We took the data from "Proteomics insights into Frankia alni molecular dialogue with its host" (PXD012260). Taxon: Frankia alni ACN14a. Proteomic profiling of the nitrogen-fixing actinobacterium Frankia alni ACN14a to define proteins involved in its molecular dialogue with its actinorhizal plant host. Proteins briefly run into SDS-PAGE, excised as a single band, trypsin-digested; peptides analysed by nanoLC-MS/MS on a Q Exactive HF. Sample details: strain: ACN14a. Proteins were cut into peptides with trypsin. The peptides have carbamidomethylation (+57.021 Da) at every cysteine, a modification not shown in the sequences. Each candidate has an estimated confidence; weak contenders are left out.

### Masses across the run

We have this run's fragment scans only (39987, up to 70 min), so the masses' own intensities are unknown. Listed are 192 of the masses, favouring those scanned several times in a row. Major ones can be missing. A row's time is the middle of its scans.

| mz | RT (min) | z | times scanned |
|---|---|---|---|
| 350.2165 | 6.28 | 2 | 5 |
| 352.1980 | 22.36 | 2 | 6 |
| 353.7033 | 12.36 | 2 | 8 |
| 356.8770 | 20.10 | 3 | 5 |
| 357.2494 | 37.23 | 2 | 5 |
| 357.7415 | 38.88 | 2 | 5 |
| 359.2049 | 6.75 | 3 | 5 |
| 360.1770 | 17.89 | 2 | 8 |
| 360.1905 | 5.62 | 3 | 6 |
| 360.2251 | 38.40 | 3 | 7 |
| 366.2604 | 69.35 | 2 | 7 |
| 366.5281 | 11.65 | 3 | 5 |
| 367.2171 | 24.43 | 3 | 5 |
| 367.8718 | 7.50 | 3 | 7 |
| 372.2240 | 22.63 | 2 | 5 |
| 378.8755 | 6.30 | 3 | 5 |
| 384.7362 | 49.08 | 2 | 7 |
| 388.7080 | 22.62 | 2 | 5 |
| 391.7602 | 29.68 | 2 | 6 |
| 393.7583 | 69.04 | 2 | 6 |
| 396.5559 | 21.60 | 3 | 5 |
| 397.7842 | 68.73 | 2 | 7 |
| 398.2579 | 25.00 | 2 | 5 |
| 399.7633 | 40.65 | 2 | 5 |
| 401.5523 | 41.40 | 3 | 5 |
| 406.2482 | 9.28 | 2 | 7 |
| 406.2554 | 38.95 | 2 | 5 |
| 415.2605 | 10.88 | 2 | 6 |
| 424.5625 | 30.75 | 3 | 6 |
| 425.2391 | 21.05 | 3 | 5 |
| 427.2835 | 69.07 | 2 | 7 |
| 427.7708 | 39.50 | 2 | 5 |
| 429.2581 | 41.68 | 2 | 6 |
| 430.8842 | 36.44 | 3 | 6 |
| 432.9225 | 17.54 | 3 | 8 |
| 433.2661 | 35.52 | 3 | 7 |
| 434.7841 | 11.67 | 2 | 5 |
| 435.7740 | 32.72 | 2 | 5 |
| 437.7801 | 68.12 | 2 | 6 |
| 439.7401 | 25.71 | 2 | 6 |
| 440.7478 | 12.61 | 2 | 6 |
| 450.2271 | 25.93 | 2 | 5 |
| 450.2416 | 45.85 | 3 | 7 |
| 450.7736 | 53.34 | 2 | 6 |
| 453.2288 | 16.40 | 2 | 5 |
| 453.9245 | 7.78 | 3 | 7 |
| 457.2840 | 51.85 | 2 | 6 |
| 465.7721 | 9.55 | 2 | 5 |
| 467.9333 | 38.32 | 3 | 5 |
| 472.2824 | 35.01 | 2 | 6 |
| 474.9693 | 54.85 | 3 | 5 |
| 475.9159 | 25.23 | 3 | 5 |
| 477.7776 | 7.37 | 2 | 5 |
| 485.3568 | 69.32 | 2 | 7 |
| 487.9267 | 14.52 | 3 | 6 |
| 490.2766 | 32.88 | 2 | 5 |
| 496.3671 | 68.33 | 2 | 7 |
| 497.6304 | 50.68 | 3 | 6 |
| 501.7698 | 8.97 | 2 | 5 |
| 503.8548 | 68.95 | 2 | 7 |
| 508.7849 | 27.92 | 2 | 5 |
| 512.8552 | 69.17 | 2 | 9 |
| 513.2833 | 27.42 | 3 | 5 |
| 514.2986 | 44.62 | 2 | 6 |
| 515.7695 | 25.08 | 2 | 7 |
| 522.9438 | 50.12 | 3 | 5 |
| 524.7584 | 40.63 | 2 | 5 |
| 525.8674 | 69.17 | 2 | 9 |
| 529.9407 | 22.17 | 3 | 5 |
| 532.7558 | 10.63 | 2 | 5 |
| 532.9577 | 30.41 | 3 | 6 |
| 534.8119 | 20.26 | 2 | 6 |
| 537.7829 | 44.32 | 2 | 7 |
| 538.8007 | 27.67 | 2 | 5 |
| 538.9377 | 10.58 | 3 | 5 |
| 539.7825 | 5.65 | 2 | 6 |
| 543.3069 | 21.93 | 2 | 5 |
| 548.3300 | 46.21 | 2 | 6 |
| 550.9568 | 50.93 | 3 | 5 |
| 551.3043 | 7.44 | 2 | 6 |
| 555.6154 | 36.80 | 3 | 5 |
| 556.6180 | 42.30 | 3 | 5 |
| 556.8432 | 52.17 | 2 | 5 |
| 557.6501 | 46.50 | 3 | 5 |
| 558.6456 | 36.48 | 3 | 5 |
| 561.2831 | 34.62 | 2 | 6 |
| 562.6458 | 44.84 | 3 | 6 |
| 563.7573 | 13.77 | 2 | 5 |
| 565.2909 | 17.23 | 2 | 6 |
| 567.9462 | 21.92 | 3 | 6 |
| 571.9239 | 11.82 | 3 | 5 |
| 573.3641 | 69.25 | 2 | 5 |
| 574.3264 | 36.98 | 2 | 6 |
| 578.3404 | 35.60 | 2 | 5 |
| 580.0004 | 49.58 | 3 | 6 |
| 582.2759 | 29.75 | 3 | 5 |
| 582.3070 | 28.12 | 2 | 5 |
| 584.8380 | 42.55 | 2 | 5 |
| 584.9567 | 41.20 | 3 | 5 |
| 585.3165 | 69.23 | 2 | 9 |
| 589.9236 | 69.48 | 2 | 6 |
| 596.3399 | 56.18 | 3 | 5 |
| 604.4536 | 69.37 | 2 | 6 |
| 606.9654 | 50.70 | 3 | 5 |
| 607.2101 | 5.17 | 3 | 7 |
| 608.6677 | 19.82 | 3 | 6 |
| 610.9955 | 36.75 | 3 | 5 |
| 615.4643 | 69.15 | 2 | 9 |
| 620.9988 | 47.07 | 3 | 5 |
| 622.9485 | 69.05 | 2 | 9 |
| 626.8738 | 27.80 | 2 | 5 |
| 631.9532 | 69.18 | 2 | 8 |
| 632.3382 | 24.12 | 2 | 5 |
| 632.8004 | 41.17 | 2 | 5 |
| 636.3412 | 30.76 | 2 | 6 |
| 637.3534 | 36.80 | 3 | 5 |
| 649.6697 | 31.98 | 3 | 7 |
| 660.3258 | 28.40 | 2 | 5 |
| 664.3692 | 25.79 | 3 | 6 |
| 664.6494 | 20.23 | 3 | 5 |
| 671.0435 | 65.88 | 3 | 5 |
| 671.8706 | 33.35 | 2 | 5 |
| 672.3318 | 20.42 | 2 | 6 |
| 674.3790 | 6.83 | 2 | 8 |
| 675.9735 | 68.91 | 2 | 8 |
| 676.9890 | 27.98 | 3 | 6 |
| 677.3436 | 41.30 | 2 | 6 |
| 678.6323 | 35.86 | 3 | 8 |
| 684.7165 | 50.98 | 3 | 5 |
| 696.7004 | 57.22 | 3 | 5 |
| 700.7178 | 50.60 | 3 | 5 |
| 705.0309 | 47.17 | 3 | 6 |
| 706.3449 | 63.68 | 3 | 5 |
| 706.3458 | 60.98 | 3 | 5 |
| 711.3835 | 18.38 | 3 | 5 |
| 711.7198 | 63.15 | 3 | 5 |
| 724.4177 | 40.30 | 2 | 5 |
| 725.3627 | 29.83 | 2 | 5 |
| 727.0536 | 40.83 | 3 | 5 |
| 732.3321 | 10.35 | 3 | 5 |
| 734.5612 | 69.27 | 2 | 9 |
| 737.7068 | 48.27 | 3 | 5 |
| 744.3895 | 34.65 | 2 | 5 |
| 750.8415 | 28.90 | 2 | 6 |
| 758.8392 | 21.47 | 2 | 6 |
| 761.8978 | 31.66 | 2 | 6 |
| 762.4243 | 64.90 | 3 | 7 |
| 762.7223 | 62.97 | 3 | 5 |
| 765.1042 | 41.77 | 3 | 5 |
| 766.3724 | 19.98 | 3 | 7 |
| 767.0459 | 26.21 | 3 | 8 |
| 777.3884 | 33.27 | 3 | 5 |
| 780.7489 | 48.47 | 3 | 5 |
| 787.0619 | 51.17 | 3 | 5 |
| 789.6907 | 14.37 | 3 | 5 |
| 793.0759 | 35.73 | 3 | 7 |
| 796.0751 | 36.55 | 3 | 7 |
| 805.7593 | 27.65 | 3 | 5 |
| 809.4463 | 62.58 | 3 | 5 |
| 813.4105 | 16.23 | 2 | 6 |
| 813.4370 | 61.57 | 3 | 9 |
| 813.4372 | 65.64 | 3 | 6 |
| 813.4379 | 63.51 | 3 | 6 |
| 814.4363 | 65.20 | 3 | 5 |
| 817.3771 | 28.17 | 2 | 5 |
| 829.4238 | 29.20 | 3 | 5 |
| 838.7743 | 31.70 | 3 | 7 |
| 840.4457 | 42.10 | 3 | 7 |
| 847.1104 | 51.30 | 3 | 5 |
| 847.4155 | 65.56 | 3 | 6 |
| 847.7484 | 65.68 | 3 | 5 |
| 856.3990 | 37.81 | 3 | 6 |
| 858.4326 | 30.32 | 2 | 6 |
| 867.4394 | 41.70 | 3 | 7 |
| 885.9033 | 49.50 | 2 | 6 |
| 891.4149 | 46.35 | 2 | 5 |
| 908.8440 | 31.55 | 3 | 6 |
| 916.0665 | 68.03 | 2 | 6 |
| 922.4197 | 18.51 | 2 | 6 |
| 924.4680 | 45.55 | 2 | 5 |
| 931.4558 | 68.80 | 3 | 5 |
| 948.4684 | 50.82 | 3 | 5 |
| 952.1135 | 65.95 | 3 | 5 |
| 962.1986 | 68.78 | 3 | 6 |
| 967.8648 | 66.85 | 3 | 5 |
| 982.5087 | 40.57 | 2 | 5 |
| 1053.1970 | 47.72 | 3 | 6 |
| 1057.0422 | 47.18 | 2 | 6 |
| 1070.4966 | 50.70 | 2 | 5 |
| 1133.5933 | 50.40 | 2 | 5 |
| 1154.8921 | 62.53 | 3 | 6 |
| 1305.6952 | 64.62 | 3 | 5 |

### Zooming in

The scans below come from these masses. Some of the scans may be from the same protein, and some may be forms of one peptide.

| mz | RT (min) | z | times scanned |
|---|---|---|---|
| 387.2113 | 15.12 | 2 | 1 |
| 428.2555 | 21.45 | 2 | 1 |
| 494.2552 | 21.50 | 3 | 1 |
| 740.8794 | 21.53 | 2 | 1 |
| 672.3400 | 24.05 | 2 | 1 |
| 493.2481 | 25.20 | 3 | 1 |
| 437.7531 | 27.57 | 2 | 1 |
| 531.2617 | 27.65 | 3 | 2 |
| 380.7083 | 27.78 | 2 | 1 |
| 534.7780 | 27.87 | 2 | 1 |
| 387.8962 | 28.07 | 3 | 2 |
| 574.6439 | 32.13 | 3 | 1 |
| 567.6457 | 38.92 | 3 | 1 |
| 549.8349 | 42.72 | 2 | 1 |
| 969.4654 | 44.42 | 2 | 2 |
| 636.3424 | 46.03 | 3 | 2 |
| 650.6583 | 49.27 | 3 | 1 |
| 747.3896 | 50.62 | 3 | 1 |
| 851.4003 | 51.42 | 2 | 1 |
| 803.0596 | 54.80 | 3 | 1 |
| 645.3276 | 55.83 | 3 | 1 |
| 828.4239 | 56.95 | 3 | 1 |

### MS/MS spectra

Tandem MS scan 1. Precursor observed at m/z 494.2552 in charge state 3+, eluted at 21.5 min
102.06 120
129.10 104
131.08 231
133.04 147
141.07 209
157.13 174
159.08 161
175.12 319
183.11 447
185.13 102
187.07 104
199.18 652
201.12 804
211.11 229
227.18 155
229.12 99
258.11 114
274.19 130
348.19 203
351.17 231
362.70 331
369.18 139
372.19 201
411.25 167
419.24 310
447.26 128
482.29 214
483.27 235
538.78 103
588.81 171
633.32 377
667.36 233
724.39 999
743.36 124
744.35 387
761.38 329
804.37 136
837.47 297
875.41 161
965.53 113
Annotated peaks: 175.12 = y1 | 274.19 = y2 | 411.25 = y3 | 482.29 = y4 | 667.36 = y6 | 724.39 = y7 | 362.70 = y7 2+ | 837.47 = y8 | 419.24 = y8 2+ | 965.53 = y10 | 483.27 = y10 2+ | 229.12 = b2 | 538.78 = y11-H2O 2+ | 211.11 = b2-H2O | 369.18 = b4-H2O | 102.06 = a1 | 201.12 = a2 | 131.08 = int(GT-CO) | 141.07 = int(GT-H2O) | 157.13 = int(AL-CO) | 159.08 = int(GT) | 185.13 = int(AL) | 187.07 = int(EG) | 258.11 = int(EGA)
Peptide matches:
1. EVGTEGALGGQAHVR, probability 99%
Looks chimeric with: LLQGEVGSGK [z=2] - 227.18 = b2 | 348.19 = y4 | 447.26 = y5 | 633.32 = y7 | 761.38 = y8

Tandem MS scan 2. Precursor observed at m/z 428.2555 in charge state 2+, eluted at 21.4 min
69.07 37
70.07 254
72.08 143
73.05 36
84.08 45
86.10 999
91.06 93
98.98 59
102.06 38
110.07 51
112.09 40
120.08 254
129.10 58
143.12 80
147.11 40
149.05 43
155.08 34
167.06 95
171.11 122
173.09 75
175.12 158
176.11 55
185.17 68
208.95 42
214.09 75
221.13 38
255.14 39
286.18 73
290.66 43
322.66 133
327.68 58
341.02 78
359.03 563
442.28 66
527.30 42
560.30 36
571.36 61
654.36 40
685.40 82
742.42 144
Annotated peaks: 175.12 = y1 | 571.36 = y5 | 286.18 = y5 2+ | 685.40 = y7 | 742.42 = y8 | 171.11 = b2 | 143.12 = a2 | 155.08 = int(GP) | 70.07 = P immonium | 72.08 = V immonium | 86.10 = L/I immonium | 112.09 = R-NH3 immonium
Peptide matches:
1. IGGGPTVVR, probability 99%

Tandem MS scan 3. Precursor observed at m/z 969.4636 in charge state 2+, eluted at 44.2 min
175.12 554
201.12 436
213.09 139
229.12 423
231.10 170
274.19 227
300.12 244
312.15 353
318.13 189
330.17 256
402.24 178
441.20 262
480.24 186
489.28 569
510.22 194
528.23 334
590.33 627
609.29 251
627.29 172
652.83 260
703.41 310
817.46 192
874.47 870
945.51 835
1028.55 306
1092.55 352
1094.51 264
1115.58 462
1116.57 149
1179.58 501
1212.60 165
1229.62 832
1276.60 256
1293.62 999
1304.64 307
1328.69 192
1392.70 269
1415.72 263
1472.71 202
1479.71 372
Annotated peaks: 175.12 = y1 | 274.19 = y2 | 402.24 = y3 | 489.28 = y4 | 590.33 = y5 | 703.41 = y6 | 817.46 = y7 | 874.47 = y8 | 945.51 = y9 | 1092.55 = y10 | 1179.58 = y11 | 1293.62 = y12 | 1392.70 = y13 | 1479.71 = y14 | 229.12 = b2 | 330.17 = b3 | 1028.55 = y10-CH4SO | 1115.58 = y11-CH4SO | 1229.62 = y12-CH4SO | 1276.60 = y12-NH3 | 1328.69 = y13-CH4SO | 1415.72 = y14-CH4SO | 312.15 = b3-H2O | 441.20 = b4-H2O | 528.23 = b5-H2O | 627.29 = b6-H2O | 201.12 = a2 | 213.09 = int(TE-H2O) | 231.10 = int(TE) | 300.12 = int(TES-H2O) | 318.13 = int(TES)
Peptide matches:
1. DLTESVNSM(+15.99)AGNLTSQVR, probability 99%

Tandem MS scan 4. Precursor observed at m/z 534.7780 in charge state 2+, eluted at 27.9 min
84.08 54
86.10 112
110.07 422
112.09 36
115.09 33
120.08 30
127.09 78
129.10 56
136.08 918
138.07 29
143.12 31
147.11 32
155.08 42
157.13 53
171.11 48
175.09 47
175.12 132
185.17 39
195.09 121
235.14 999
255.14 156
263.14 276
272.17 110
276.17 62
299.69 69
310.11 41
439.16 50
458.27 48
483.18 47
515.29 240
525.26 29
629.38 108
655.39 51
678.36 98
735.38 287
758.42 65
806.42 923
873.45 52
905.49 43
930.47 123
Annotated peaks: 175.12 = y1 | 272.17 = y2 | 458.27 = y4 | 515.29 = y5 | 678.36 = y6 | 735.38 = y7 | 806.42 = y8 | 905.49 = y9 | 263.14 = b2 | 255.14 = y2-NH3 | 235.14 = a2 | 143.12 = int(VA-CO) | 171.11 = int(VA) | 112.09 = R-NH3 immonium | 136.08 = Y immonium
Peptide matches:
1. YVAGYGSVPR, probability 99%

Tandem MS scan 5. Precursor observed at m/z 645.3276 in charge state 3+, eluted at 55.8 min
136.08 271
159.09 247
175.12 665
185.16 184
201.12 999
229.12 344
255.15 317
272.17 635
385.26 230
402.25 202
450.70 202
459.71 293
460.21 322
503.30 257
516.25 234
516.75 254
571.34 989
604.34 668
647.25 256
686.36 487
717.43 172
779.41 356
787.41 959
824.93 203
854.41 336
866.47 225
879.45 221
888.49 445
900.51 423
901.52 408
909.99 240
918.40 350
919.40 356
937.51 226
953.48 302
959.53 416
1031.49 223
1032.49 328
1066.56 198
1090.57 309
Annotated peaks: 175.12 = y1 | 402.25 = y3 | 503.30 = y4 | 604.34 = y5 | 717.43 = y6 | 888.49 = y8 | 959.53 = y9 | 1090.57 = y10 | 229.12 = b2 | 201.12 = a2
Peptide matches:
1. DLTDSVNVMAGNLTTQVR, probability 99%

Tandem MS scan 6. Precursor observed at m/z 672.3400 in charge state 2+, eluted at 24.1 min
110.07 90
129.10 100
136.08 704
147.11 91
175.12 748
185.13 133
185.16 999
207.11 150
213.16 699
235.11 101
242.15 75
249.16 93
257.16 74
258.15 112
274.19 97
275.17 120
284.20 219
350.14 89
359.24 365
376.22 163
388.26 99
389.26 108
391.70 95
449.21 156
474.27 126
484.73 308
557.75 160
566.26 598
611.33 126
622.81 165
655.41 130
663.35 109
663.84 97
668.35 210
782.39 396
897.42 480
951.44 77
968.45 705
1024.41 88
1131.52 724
Annotated peaks: 175.12 = y1 | 359.24 = y3 | 474.27 = y4 | 611.33 = y5 | 668.35 = y6 | 782.39 = y7 | 391.70 = y7 2+ | 897.42 = y8 | 449.21 = y8 2+ | 968.45 = y9 | 484.73 = y9 2+ | 1131.52 = y10 | 566.26 = y10 2+ | 622.81 = y11 2+ | 213.16 = b2 | 376.22 = b3 | 557.75 = y10-NH3 2+ | 185.16 = a2 | 185.13 = int(AI) | 207.11 = int(YA-CO) | 235.11 = int(YA) | 350.14 = int(YAD) | 110.07 = H immonium | 136.08 = Y immonium
Peptide matches:
1. VLYADNGHDAIR, probability 99%

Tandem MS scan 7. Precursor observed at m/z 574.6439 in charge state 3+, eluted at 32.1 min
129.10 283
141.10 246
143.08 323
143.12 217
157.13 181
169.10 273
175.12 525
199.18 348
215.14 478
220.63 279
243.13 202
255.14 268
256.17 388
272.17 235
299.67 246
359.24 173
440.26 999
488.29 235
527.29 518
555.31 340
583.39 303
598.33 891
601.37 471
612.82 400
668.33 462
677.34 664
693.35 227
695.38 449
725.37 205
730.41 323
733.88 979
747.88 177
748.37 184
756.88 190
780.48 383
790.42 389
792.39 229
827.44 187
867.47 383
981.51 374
Annotated peaks: 175.12 = y1 | 359.24 = y3 | 488.29 = y4 | 601.37 = y5 | 730.41 = y6 | 867.47 = y7 | 981.51 = y8 | 555.31 = y9 2+ | 612.82 = y10 2+ | 677.34 = y11 2+ | 733.88 = y12 2+ | 790.42 = y13 2+ | 143.08 = b2 | 256.17 = b3 | 668.33 = y11-H2O 2+ | 725.37 = y12-NH3 2+ | 215.14 = int(LE-CO) | 243.13 = int(LE)
Peptide matches:
1. AALLEDKNHEIELAR, probability 99%

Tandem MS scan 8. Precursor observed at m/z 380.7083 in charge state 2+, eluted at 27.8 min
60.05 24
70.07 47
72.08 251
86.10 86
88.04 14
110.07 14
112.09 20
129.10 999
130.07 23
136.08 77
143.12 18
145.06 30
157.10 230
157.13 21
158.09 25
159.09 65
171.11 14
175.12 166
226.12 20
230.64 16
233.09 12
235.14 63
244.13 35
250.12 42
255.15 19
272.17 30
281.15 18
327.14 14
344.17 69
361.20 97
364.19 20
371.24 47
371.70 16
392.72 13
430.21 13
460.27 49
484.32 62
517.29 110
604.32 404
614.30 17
Annotated peaks: 175.12 = y1 | 361.20 = y2 | 460.27 = y3 | 517.29 = y4 | 604.32 = y5 | 157.10 = b2 | 244.13 = b3 | 158.09 = y1-NH3 | 344.17 = y2-NH3 | 226.12 = b3-H2O | 129.10 = a2 | 371.70 = precursor-H2O 2+ | 145.06 = int(SG) | 430.21 = int(SGVW) | 60.05 = S immonium | 72.08 = V immonium | 112.09 = R-NH3 immonium | 159.09 = W immonium
Peptide matches:
1. GVSGVWR, probability 99%

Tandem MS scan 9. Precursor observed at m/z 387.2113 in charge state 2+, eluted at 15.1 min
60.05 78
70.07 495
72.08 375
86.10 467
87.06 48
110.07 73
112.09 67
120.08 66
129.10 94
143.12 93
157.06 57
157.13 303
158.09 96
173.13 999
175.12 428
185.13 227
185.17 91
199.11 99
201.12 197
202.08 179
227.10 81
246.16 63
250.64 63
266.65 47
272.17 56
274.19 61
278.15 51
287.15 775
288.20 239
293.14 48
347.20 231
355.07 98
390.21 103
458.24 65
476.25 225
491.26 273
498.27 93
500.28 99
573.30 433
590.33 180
Annotated peaks: 175.12 = y1 | 246.16 = y2 | 347.20 = y3 | 476.25 = y4 | 573.30 = y5 | 287.15 = y5 2+ | 201.12 = b2 | 158.09 = y1-NH3 | 458.24 = y4-H2O | 278.15 = y5-H2O 2+ | 60.05 = a1 | 173.13 = a2 | 199.11 = int(PE-CO) | 227.10 = int(PE) | 70.07 = P immonium | 86.10 = L/I immonium | 112.09 = R-NH3 immonium
Peptide matches:
1. SLPETAR, probability 99%

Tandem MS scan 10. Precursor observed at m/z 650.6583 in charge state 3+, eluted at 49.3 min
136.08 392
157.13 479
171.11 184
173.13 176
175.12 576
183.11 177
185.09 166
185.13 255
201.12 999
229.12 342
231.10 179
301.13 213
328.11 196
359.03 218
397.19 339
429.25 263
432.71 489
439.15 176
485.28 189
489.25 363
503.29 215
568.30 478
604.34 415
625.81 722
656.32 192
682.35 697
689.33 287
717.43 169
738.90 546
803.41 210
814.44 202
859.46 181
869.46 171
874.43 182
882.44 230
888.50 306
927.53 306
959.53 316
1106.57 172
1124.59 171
Against scan 5, the neutral mass is about 15.99 Da heavier. The peaks in common include that scan's b2, y1, y4, y5, y6, y8 and y9. Shifted by that mass: that scan's y10 to 1106.57.
Annotated peaks: 175.12 = y1 | 503.29 = y4 | 604.34 = y5 | 717.43 = y6 | 888.50 = y8 | 959.53 = y9 | 1106.57 = y10 | 229.12 = b2 | 485.28 = y4-H2O | 814.44 = y7-NH3 | 201.12 = a2
Peptide matches:
1. DLTDSVNVM(+15.99)AGNLTTQVR, probability 90%

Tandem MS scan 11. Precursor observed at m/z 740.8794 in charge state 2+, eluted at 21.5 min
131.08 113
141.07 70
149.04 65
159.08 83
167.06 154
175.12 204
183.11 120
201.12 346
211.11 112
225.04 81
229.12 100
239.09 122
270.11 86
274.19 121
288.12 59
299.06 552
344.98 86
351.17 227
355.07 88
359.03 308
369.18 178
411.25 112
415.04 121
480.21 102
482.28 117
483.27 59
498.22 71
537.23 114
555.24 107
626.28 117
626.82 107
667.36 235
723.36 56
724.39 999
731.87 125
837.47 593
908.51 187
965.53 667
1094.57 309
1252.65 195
The same neutral mass as scan 1, at another charge and at about the same time. Shared peaks include that scan's y2, y3, y4, y6, y7, y8, y10 and y10 2+.
Annotated peaks: 175.12 = y1 | 274.19 = y2 | 411.25 = y3 | 482.28 = y4 | 667.36 = y6 | 724.39 = y7 | 837.47 = y8 | 908.51 = y9 | 965.53 = y10 | 483.27 = y10 2+ | 1094.57 = y11 | 1252.65 = y13 | 626.82 = y13 2+ | 229.12 = b2 | 211.11 = b2-H2O | 369.18 = b4-H2O | 498.22 = b5-H2O | 555.24 = b6-H2O | 626.28 = b7-H2O | 201.12 = a2 | 731.87 = precursor-H2O 2+ | 131.08 = int(GT-CO) | 141.07 = int(GT-H2O) | 159.08 = int(GT) | 270.11 = int(GTE-H2O) | 288.12 = int(GTE)
Peptide matches:
1. EVGTEGALGGQAHVR, probability 99%

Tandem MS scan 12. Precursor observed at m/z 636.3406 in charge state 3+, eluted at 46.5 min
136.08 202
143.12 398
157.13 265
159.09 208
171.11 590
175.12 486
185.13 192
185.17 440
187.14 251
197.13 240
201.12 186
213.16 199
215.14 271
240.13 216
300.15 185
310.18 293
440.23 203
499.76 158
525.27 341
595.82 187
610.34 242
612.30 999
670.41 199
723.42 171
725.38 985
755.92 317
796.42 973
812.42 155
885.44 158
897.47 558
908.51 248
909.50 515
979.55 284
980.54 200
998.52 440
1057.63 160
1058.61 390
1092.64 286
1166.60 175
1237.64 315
Annotated peaks: 310.18 = y2 | 525.27 = y4 | 612.30 = y5 | 725.38 = y6 | 796.42 = y7 | 909.50 = y8 | 1166.60 = y10 | 1237.64 = y11 | 812.42 = y14 2+ | 897.47 = y16 2+ | 171.11 = b2 | 998.52 = b9 | 499.76 = b9 2+ | 143.12 = a2 | 157.13 = int(LA-CO) | 185.13 = int(LA) | 201.12 = int(LS) | 300.15 = int(GLE) | 136.08 = Y immonium
Peptide matches:
1. IGLEEKAEQLALSSQYK, probability 99%

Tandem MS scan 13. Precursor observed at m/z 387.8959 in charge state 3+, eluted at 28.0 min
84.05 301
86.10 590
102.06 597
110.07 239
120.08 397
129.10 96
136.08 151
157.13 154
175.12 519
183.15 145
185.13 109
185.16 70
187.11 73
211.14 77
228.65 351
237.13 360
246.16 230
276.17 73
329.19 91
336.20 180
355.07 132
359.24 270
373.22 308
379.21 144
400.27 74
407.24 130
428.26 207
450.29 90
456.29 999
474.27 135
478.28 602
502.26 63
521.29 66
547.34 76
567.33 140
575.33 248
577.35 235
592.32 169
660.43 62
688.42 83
Annotated peaks: 175.12 = y1 | 246.16 = y2 | 359.24 = y3 | 456.29 = y4 | 228.65 = y4 2+ | 237.13 = b2 | 336.20 = b3 | 407.24 = b4 | 478.28 = b5 | 577.35 = b6 | 567.33 = y5-H2O | 157.13 = int(LA-CO) | 183.15 = int(PL-CO) | 185.13 = int(LA) | 211.14 = int(PL) | 379.21 = int(HVAA) | 84.05 = E-H2O immonium | 86.10 = L/I immonium | 102.06 = E immonium | 110.07 = H immonium
Peptide matches:
1. VHVAAVEPLAR, probability 99%

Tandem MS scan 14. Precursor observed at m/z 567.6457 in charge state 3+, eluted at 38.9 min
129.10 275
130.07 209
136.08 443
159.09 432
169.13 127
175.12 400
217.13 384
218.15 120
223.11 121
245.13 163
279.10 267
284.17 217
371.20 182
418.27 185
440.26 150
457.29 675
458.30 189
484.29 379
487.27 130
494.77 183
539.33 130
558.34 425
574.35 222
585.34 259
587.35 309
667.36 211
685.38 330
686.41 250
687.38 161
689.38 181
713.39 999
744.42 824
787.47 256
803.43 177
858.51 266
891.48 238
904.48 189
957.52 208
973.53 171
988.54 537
Annotated peaks: 175.12 = y1 | 457.29 = y4 | 558.34 = y5 | 744.42 = y6 | 891.48 = y7 | 988.54 = y8 | 494.77 = y8 2+ | 371.20 = b3 | 484.29 = b4 | 585.34 = b5 | 713.39 = b6 | 957.52 = b8 | 440.26 = y4-NH3 | 284.17 = b5-H2O 2+ | 217.13 = int(PF-CO) | 245.13 = int(PF) | 159.09 = W immonium
Peptide matches:
1. RDVLTQPFWTPGKR, probability 99%

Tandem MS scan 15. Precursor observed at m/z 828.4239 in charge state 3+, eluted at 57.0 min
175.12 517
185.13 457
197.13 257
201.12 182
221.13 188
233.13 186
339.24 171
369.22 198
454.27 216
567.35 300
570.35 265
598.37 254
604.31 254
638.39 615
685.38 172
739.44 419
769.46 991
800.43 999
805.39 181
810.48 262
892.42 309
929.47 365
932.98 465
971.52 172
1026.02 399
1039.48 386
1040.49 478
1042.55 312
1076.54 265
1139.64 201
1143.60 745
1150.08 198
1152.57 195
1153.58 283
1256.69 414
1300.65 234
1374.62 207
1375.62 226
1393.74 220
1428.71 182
Annotated peaks: 175.12 = y1 | 604.31 = y6 | 800.43 = y8 | 929.47 = y9 | 1042.55 = y10 | 1143.60 = y11 | 1256.69 = y12 | 1393.74 = y13 | 932.98 = y18 2+ | 1026.02 = y19 2+ | 1076.54 = y20 2+ | 1150.08 = y21 2+ | 185.13 = b2 | 197.13 = int(PV)
Peptide matches:
1. LAFTWGGDELHLTLEPVGEAATR, probability 99%

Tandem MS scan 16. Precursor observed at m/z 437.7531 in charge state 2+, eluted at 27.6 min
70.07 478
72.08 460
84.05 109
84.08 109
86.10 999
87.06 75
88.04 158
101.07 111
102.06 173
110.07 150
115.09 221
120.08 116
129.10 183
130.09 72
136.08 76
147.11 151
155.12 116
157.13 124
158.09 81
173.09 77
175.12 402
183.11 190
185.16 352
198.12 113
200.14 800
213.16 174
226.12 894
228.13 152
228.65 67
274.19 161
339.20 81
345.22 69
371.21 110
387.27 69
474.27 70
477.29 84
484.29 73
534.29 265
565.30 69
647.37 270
Annotated peaks: 147.11 = y1 | 534.29 = y5 | 647.37 = y6 | 228.13 = b2 | 129.10 = y1-H2O | 130.09 = y1-NH3 | 87.06 = a1 | 200.14 = a2 | 72.08 = V immonium | 84.08 = K-NH3 immonium | 86.10 = L/I immonium
Peptide matches:
1. NLLSNSVK, probability 90%

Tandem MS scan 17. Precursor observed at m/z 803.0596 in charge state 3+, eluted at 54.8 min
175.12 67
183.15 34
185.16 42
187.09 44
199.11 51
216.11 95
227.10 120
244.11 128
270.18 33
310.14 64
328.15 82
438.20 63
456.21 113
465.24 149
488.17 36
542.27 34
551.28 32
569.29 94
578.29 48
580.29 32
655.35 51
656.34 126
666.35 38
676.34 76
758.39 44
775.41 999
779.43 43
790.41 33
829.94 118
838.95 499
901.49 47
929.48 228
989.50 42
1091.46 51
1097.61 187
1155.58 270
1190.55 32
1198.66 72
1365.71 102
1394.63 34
Annotated peaks: 175.12 = y1 | 542.27 = y4 | 655.35 = y5 | 901.49 = y7 | 1097.61 = y9 | 1198.66 = y10 | 838.95 = y14 2+ | 989.50 = y17 2+ | 244.11 = b2 | 829.94 = y14-H2O 2+ | 216.11 = a2 | 310.14 = int(DPP) | 488.17 = int(WGED) | 580.29 = int(PPFHT)
Peptide matches:
1. GWWGEDPPFHTPVFVLTHER, probability 99%

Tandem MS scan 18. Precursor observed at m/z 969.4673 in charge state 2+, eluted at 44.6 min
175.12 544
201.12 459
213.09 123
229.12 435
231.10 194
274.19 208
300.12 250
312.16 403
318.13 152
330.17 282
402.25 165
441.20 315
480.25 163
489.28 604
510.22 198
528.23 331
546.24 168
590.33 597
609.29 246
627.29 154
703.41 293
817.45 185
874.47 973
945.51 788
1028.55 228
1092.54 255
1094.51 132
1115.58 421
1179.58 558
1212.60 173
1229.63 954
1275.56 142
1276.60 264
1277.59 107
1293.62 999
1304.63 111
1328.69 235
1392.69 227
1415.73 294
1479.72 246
The same precursor as scan 3 and at about the same time. Recurring here: scan 3's y7, y8, y9, y10, y11, y12, y13 and y14.
Annotated peaks: 175.12 = y1 | 274.19 = y2 | 402.25 = y3 | 489.28 = y4 | 590.33 = y5 | 703.41 = y6 | 817.45 = y7 | 874.47 = y8 | 945.51 = y9 | 1092.54 = y10 | 1179.58 = y11 | 1293.62 = y12 | 1392.69 = y13 | 1479.72 = y14 | 229.12 = b2 | 330.17 = b3 | 546.24 = b5 | 1028.55 = y10-CH4SO | 1115.58 = y11-CH4SO | 1229.63 = y12-CH4SO | 1276.60 = y12-NH3 | 1328.69 = y13-CH4SO | 1415.73 = y14-CH4SO | 312.16 = b3-H2O | 441.20 = b4-H2O | 528.23 = b5-H2O | 627.29 = b6-H2O | 201.12 = a2 | 213.09 = int(TE-H2O) | 231.10 = int(TE) | 300.12 = int(TES-H2O) | 318.13 = int(TES)
Peptide matches:
1. DLTESVNSM(+15.99)AGNLTSQVR, probability 99%

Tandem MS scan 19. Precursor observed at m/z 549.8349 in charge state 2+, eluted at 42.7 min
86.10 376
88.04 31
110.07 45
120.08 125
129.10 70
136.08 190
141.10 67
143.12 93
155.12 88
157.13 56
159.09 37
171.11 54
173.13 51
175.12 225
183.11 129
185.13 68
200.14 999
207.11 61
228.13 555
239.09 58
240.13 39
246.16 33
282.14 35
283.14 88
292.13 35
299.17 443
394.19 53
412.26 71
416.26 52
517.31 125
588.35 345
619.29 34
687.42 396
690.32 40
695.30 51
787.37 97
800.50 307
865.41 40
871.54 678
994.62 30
Annotated peaks: 175.12 = y1 | 246.16 = y2 | 416.26 = y4 | 517.31 = y5 | 588.35 = y6 | 687.42 = y7 | 800.50 = y8 | 871.54 = y9 | 228.13 = b2 | 299.17 = b3 | 412.26 = b4 | 282.14 = b3-NH3 | 200.14 = a2 | 143.12 = int(VA-CO) | 157.13 = int(IA-CO) | 171.11 = int(VA) | 185.13 = int(IA) | 86.10 = L/I immonium
Peptide matches:
1. NIALVATAVAR, probability 99%

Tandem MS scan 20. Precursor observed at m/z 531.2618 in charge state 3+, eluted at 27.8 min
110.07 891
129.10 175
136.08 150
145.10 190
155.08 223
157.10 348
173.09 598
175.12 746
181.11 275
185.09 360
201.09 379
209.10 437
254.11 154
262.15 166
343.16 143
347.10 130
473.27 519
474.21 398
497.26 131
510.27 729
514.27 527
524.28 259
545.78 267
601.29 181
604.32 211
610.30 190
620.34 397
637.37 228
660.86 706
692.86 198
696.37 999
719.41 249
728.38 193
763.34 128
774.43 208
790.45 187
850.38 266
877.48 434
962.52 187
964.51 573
Annotated peaks: 175.12 = y1 | 524.28 = y4 | 637.37 = y5 | 774.43 = y6 | 545.78 = y10 2+ | 610.30 = y11 2+ | 201.09 = b2 | 620.34 = y5-NH3 | 601.29 = y11-H2O 2+ | 173.09 = a2 | 110.07 = H immonium
Peptide matches:
1. AETAESGTAHLTFTR, probability 99%

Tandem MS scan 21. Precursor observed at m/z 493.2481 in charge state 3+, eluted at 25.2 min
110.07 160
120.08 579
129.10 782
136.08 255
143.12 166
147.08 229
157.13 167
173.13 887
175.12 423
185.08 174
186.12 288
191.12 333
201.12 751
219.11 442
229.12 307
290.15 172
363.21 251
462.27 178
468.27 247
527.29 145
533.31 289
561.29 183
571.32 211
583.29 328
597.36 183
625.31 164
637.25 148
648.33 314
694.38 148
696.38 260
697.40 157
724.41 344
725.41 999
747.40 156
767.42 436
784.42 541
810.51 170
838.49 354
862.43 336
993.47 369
Annotated peaks: 175.12 = y1 | 462.27 = y4 | 533.31 = y5 | 648.33 = y6 | 747.40 = y7 | 862.43 = y8 | 993.47 = y9 | 561.29 = y10 2+ | 625.31 = y12 2+ | 229.12 = b2 | 201.12 = a2
Peptide matches:
1. VEAGKMDVDATSVR, probability 99%

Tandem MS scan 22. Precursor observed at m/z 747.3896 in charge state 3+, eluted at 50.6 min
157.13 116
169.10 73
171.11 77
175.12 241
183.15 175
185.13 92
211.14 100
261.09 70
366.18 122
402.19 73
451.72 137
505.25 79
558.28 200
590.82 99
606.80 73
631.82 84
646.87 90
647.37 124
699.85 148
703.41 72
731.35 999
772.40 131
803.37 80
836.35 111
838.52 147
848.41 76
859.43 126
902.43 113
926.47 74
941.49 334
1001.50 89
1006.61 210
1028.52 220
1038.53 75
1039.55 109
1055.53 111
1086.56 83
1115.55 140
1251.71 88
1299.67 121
Annotated peaks: 175.12 = y1 | 731.35 = y6 | 366.18 = y6 2+ | 941.49 = y8 | 1055.53 = y9 | 1028.52 = y18 2+ | 185.13 = b2 | 1086.56 = b10 | 1299.67 = b12 | 157.13 = a2 | 169.10 = int(AP) | 183.15 = int(PL-CO) | 211.14 = int(PL)
Peptide matches:
1. IAPTGDRFEVVNPLPLCGER, probability 90%

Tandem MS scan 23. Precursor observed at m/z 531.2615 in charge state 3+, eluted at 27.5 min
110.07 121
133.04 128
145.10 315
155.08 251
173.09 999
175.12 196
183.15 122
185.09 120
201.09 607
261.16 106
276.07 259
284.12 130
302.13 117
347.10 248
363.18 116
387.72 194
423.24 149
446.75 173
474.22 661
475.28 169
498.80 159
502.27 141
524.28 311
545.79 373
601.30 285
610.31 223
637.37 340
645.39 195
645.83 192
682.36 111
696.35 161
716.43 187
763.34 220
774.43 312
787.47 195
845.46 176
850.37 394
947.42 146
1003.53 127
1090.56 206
The same precursor as scan 20 and at about the same time. The peaks in common include scan 20's b2, y1, y4, y5, y6, y10 2+ and y11 2+.
Annotated peaks: 175.12 = y1 | 423.24 = y3 | 524.28 = y4 | 637.37 = y5 | 774.43 = y6 | 387.72 = y6 2+ | 845.46 = y7 | 1003.53 = y9 | 502.27 = y9 2+ | 1090.56 = y10 | 545.79 = y10 2+ | 610.31 = y11 2+ | 645.83 = y12 2+ | 696.35 = y13 2+ | 201.09 = b2 | 302.13 = b3 | 601.30 = y11-H2O 2+ | 284.12 = b3-H2O | 173.09 = a2 | 110.07 = H immonium
Peptide matches:
1. AETAESGTAHLTFTR, probability 99%

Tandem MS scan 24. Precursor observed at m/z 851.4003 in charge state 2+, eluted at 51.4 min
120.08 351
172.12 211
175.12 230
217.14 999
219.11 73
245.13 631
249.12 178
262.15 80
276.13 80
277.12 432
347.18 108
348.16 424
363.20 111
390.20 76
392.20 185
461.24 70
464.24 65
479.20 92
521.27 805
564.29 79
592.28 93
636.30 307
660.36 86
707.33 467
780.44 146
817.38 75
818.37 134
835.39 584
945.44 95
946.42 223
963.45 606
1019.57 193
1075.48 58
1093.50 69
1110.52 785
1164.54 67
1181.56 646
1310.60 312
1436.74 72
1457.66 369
Annotated peaks: 175.12 = y1 | 262.15 = y2 | 363.20 = y3 | 464.24 = y4 | 521.27 = y5 | 636.30 = y6 | 707.33 = y7 | 835.39 = y8 | 963.45 = y9 | 1110.52 = y10 | 1181.56 = y11 | 1310.60 = y12 | 1457.66 = y13 | 245.13 = b2 | 392.20 = b3 | 592.28 = b5 | 817.38 = y8-H2O | 818.37 = y8-NH3 | 945.44 = y9-H2O | 946.42 = y9-NH3 | 1093.50 = y10-NH3 | 1164.54 = y11-NH3 | 217.14 = a2 | 564.29 = a5 | 219.11 = int(AF) | 249.12 = int(FE-CO) | 276.13 = int(FQ) | 277.12 = int(FE) | 348.16 = int(FEA) | 390.20 = int(IFE) | 461.24 = int(IFEA) | 120.08 = F immonium
Peptide matches:
1. MIFEAFQQADGTTSR, probability 99%

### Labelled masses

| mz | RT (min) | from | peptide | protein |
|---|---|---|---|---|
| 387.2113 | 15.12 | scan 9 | SLPETAR | Possible iron-chelator utilization protein (Q0RE81) |
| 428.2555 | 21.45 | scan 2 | IGGGPTVVR | DNA binding protein (Q0RGZ6) |
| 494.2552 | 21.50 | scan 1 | EVGTEGALGGQAHVR | Circadian input-output histidine kinase CikA (Q0RBZ3) |
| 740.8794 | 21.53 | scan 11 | EVGTEGALGGQAHVR | Circadian input-output histidine kinase CikA (Q0RBZ3) |
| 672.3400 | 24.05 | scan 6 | VLYADNGHDAIR | Circadian input-output histidine kinase CikA (Q0RBZ3) |
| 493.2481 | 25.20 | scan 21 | VEAGKMDVDATSVR | Circadian input-output histidine kinase CikA (Q0RBZ3) |
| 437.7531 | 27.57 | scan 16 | NLLSNSVK | Circadian input-output histidine kinase CikA (Q0RBZ3) |
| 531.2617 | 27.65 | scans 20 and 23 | AETAESGTAHLTFTR | DNA binding protein (Q0RGZ6) |
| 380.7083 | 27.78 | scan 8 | GVSGVWR | Circadian input-output histidine kinase CikA (Q0RBZ3) |
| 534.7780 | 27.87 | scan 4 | YVAGYGSVPR | Circadian input-output histidine kinase CikA (Q0RBZ3) |
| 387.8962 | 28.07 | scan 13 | VHVAAVEPLAR | Possible iron-chelator utilization protein (Q0RE81) |
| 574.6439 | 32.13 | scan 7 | AALLEDKNHEIELAR | Circadian input-output histidine kinase CikA (Q0RBZ3) |
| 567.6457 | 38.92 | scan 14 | RDVLTQPFWTPGKR | Possible iron-chelator utilization protein (Q0RE81) |
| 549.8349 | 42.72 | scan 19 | NIALVATAVAR | Circadian input-output histidine kinase CikA (Q0RBZ3) |
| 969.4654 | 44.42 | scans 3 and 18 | DLTESVNSM(+15.99)AGNLTSQVR | Circadian input-output histidine kinase CikA (Q0RBZ3) |
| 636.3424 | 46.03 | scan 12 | IGLEEKAEQLALSSQYK | Circadian input-output histidine kinase CikA (Q0RBZ3) |
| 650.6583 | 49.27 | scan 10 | DLTDSVNVM(+15.99)AGNLTTQVR | Circadian input-output histidine kinase CikA (Q0RBZ3) |
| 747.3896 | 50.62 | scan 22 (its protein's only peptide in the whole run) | IAPTGDRFEVVNPLPLCGER | Leucine-binding protein domain-containing protein (Q0RLG5) (rests on one peptide) |
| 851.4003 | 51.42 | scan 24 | MIFEAFQQADGTTSR | Circadian input-output histidine kinase CikA (Q0RBZ3) |
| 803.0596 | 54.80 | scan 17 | GWWGEDPPFHTPVFVLTHER | DNA binding protein (Q0RGZ6) |
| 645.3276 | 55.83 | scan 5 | DLTDSVNVMAGNLTTQVR | Circadian input-output histidine kinase CikA (Q0RBZ3) |
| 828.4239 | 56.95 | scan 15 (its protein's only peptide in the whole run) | LAFTWGGDELHLTLEPVGEAATR | Activator of Hsp90 ATPase homologue 1/2-like C-terminal domain-containing protein (Q0RLY6) (rests on one peptide) |

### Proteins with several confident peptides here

- Scans 1, 3, 4, 5, 6, 7, 8, 10, 11, 12, 16, 18, 19, 21 and 24: 12 peptides of Circadian input-output histidine kinase CikA (FRAAL6414, Q0RBZ3). These scans cover residues 156-180, 255-272, 365-375, 417-431, 653-662, 793-824, 888-901, 949-956, 1006-1020 and 1277-1288 of its 1371 residues.
- Scans 2, 17, 20 and 23: 3 peptides of DNA binding protein (FRAAL4597, Q0RGZ6). These scans cover residues 92-111, 148-156 and 197-211 of its 232 residues.
- Scans 9, 13 and 14: 3 peptides of Possible iron-chelator utilization protein (FRAAL5597, Q0RE81). These scans cover residues 5-15, 135-141 and 220-233 of its 236 residues.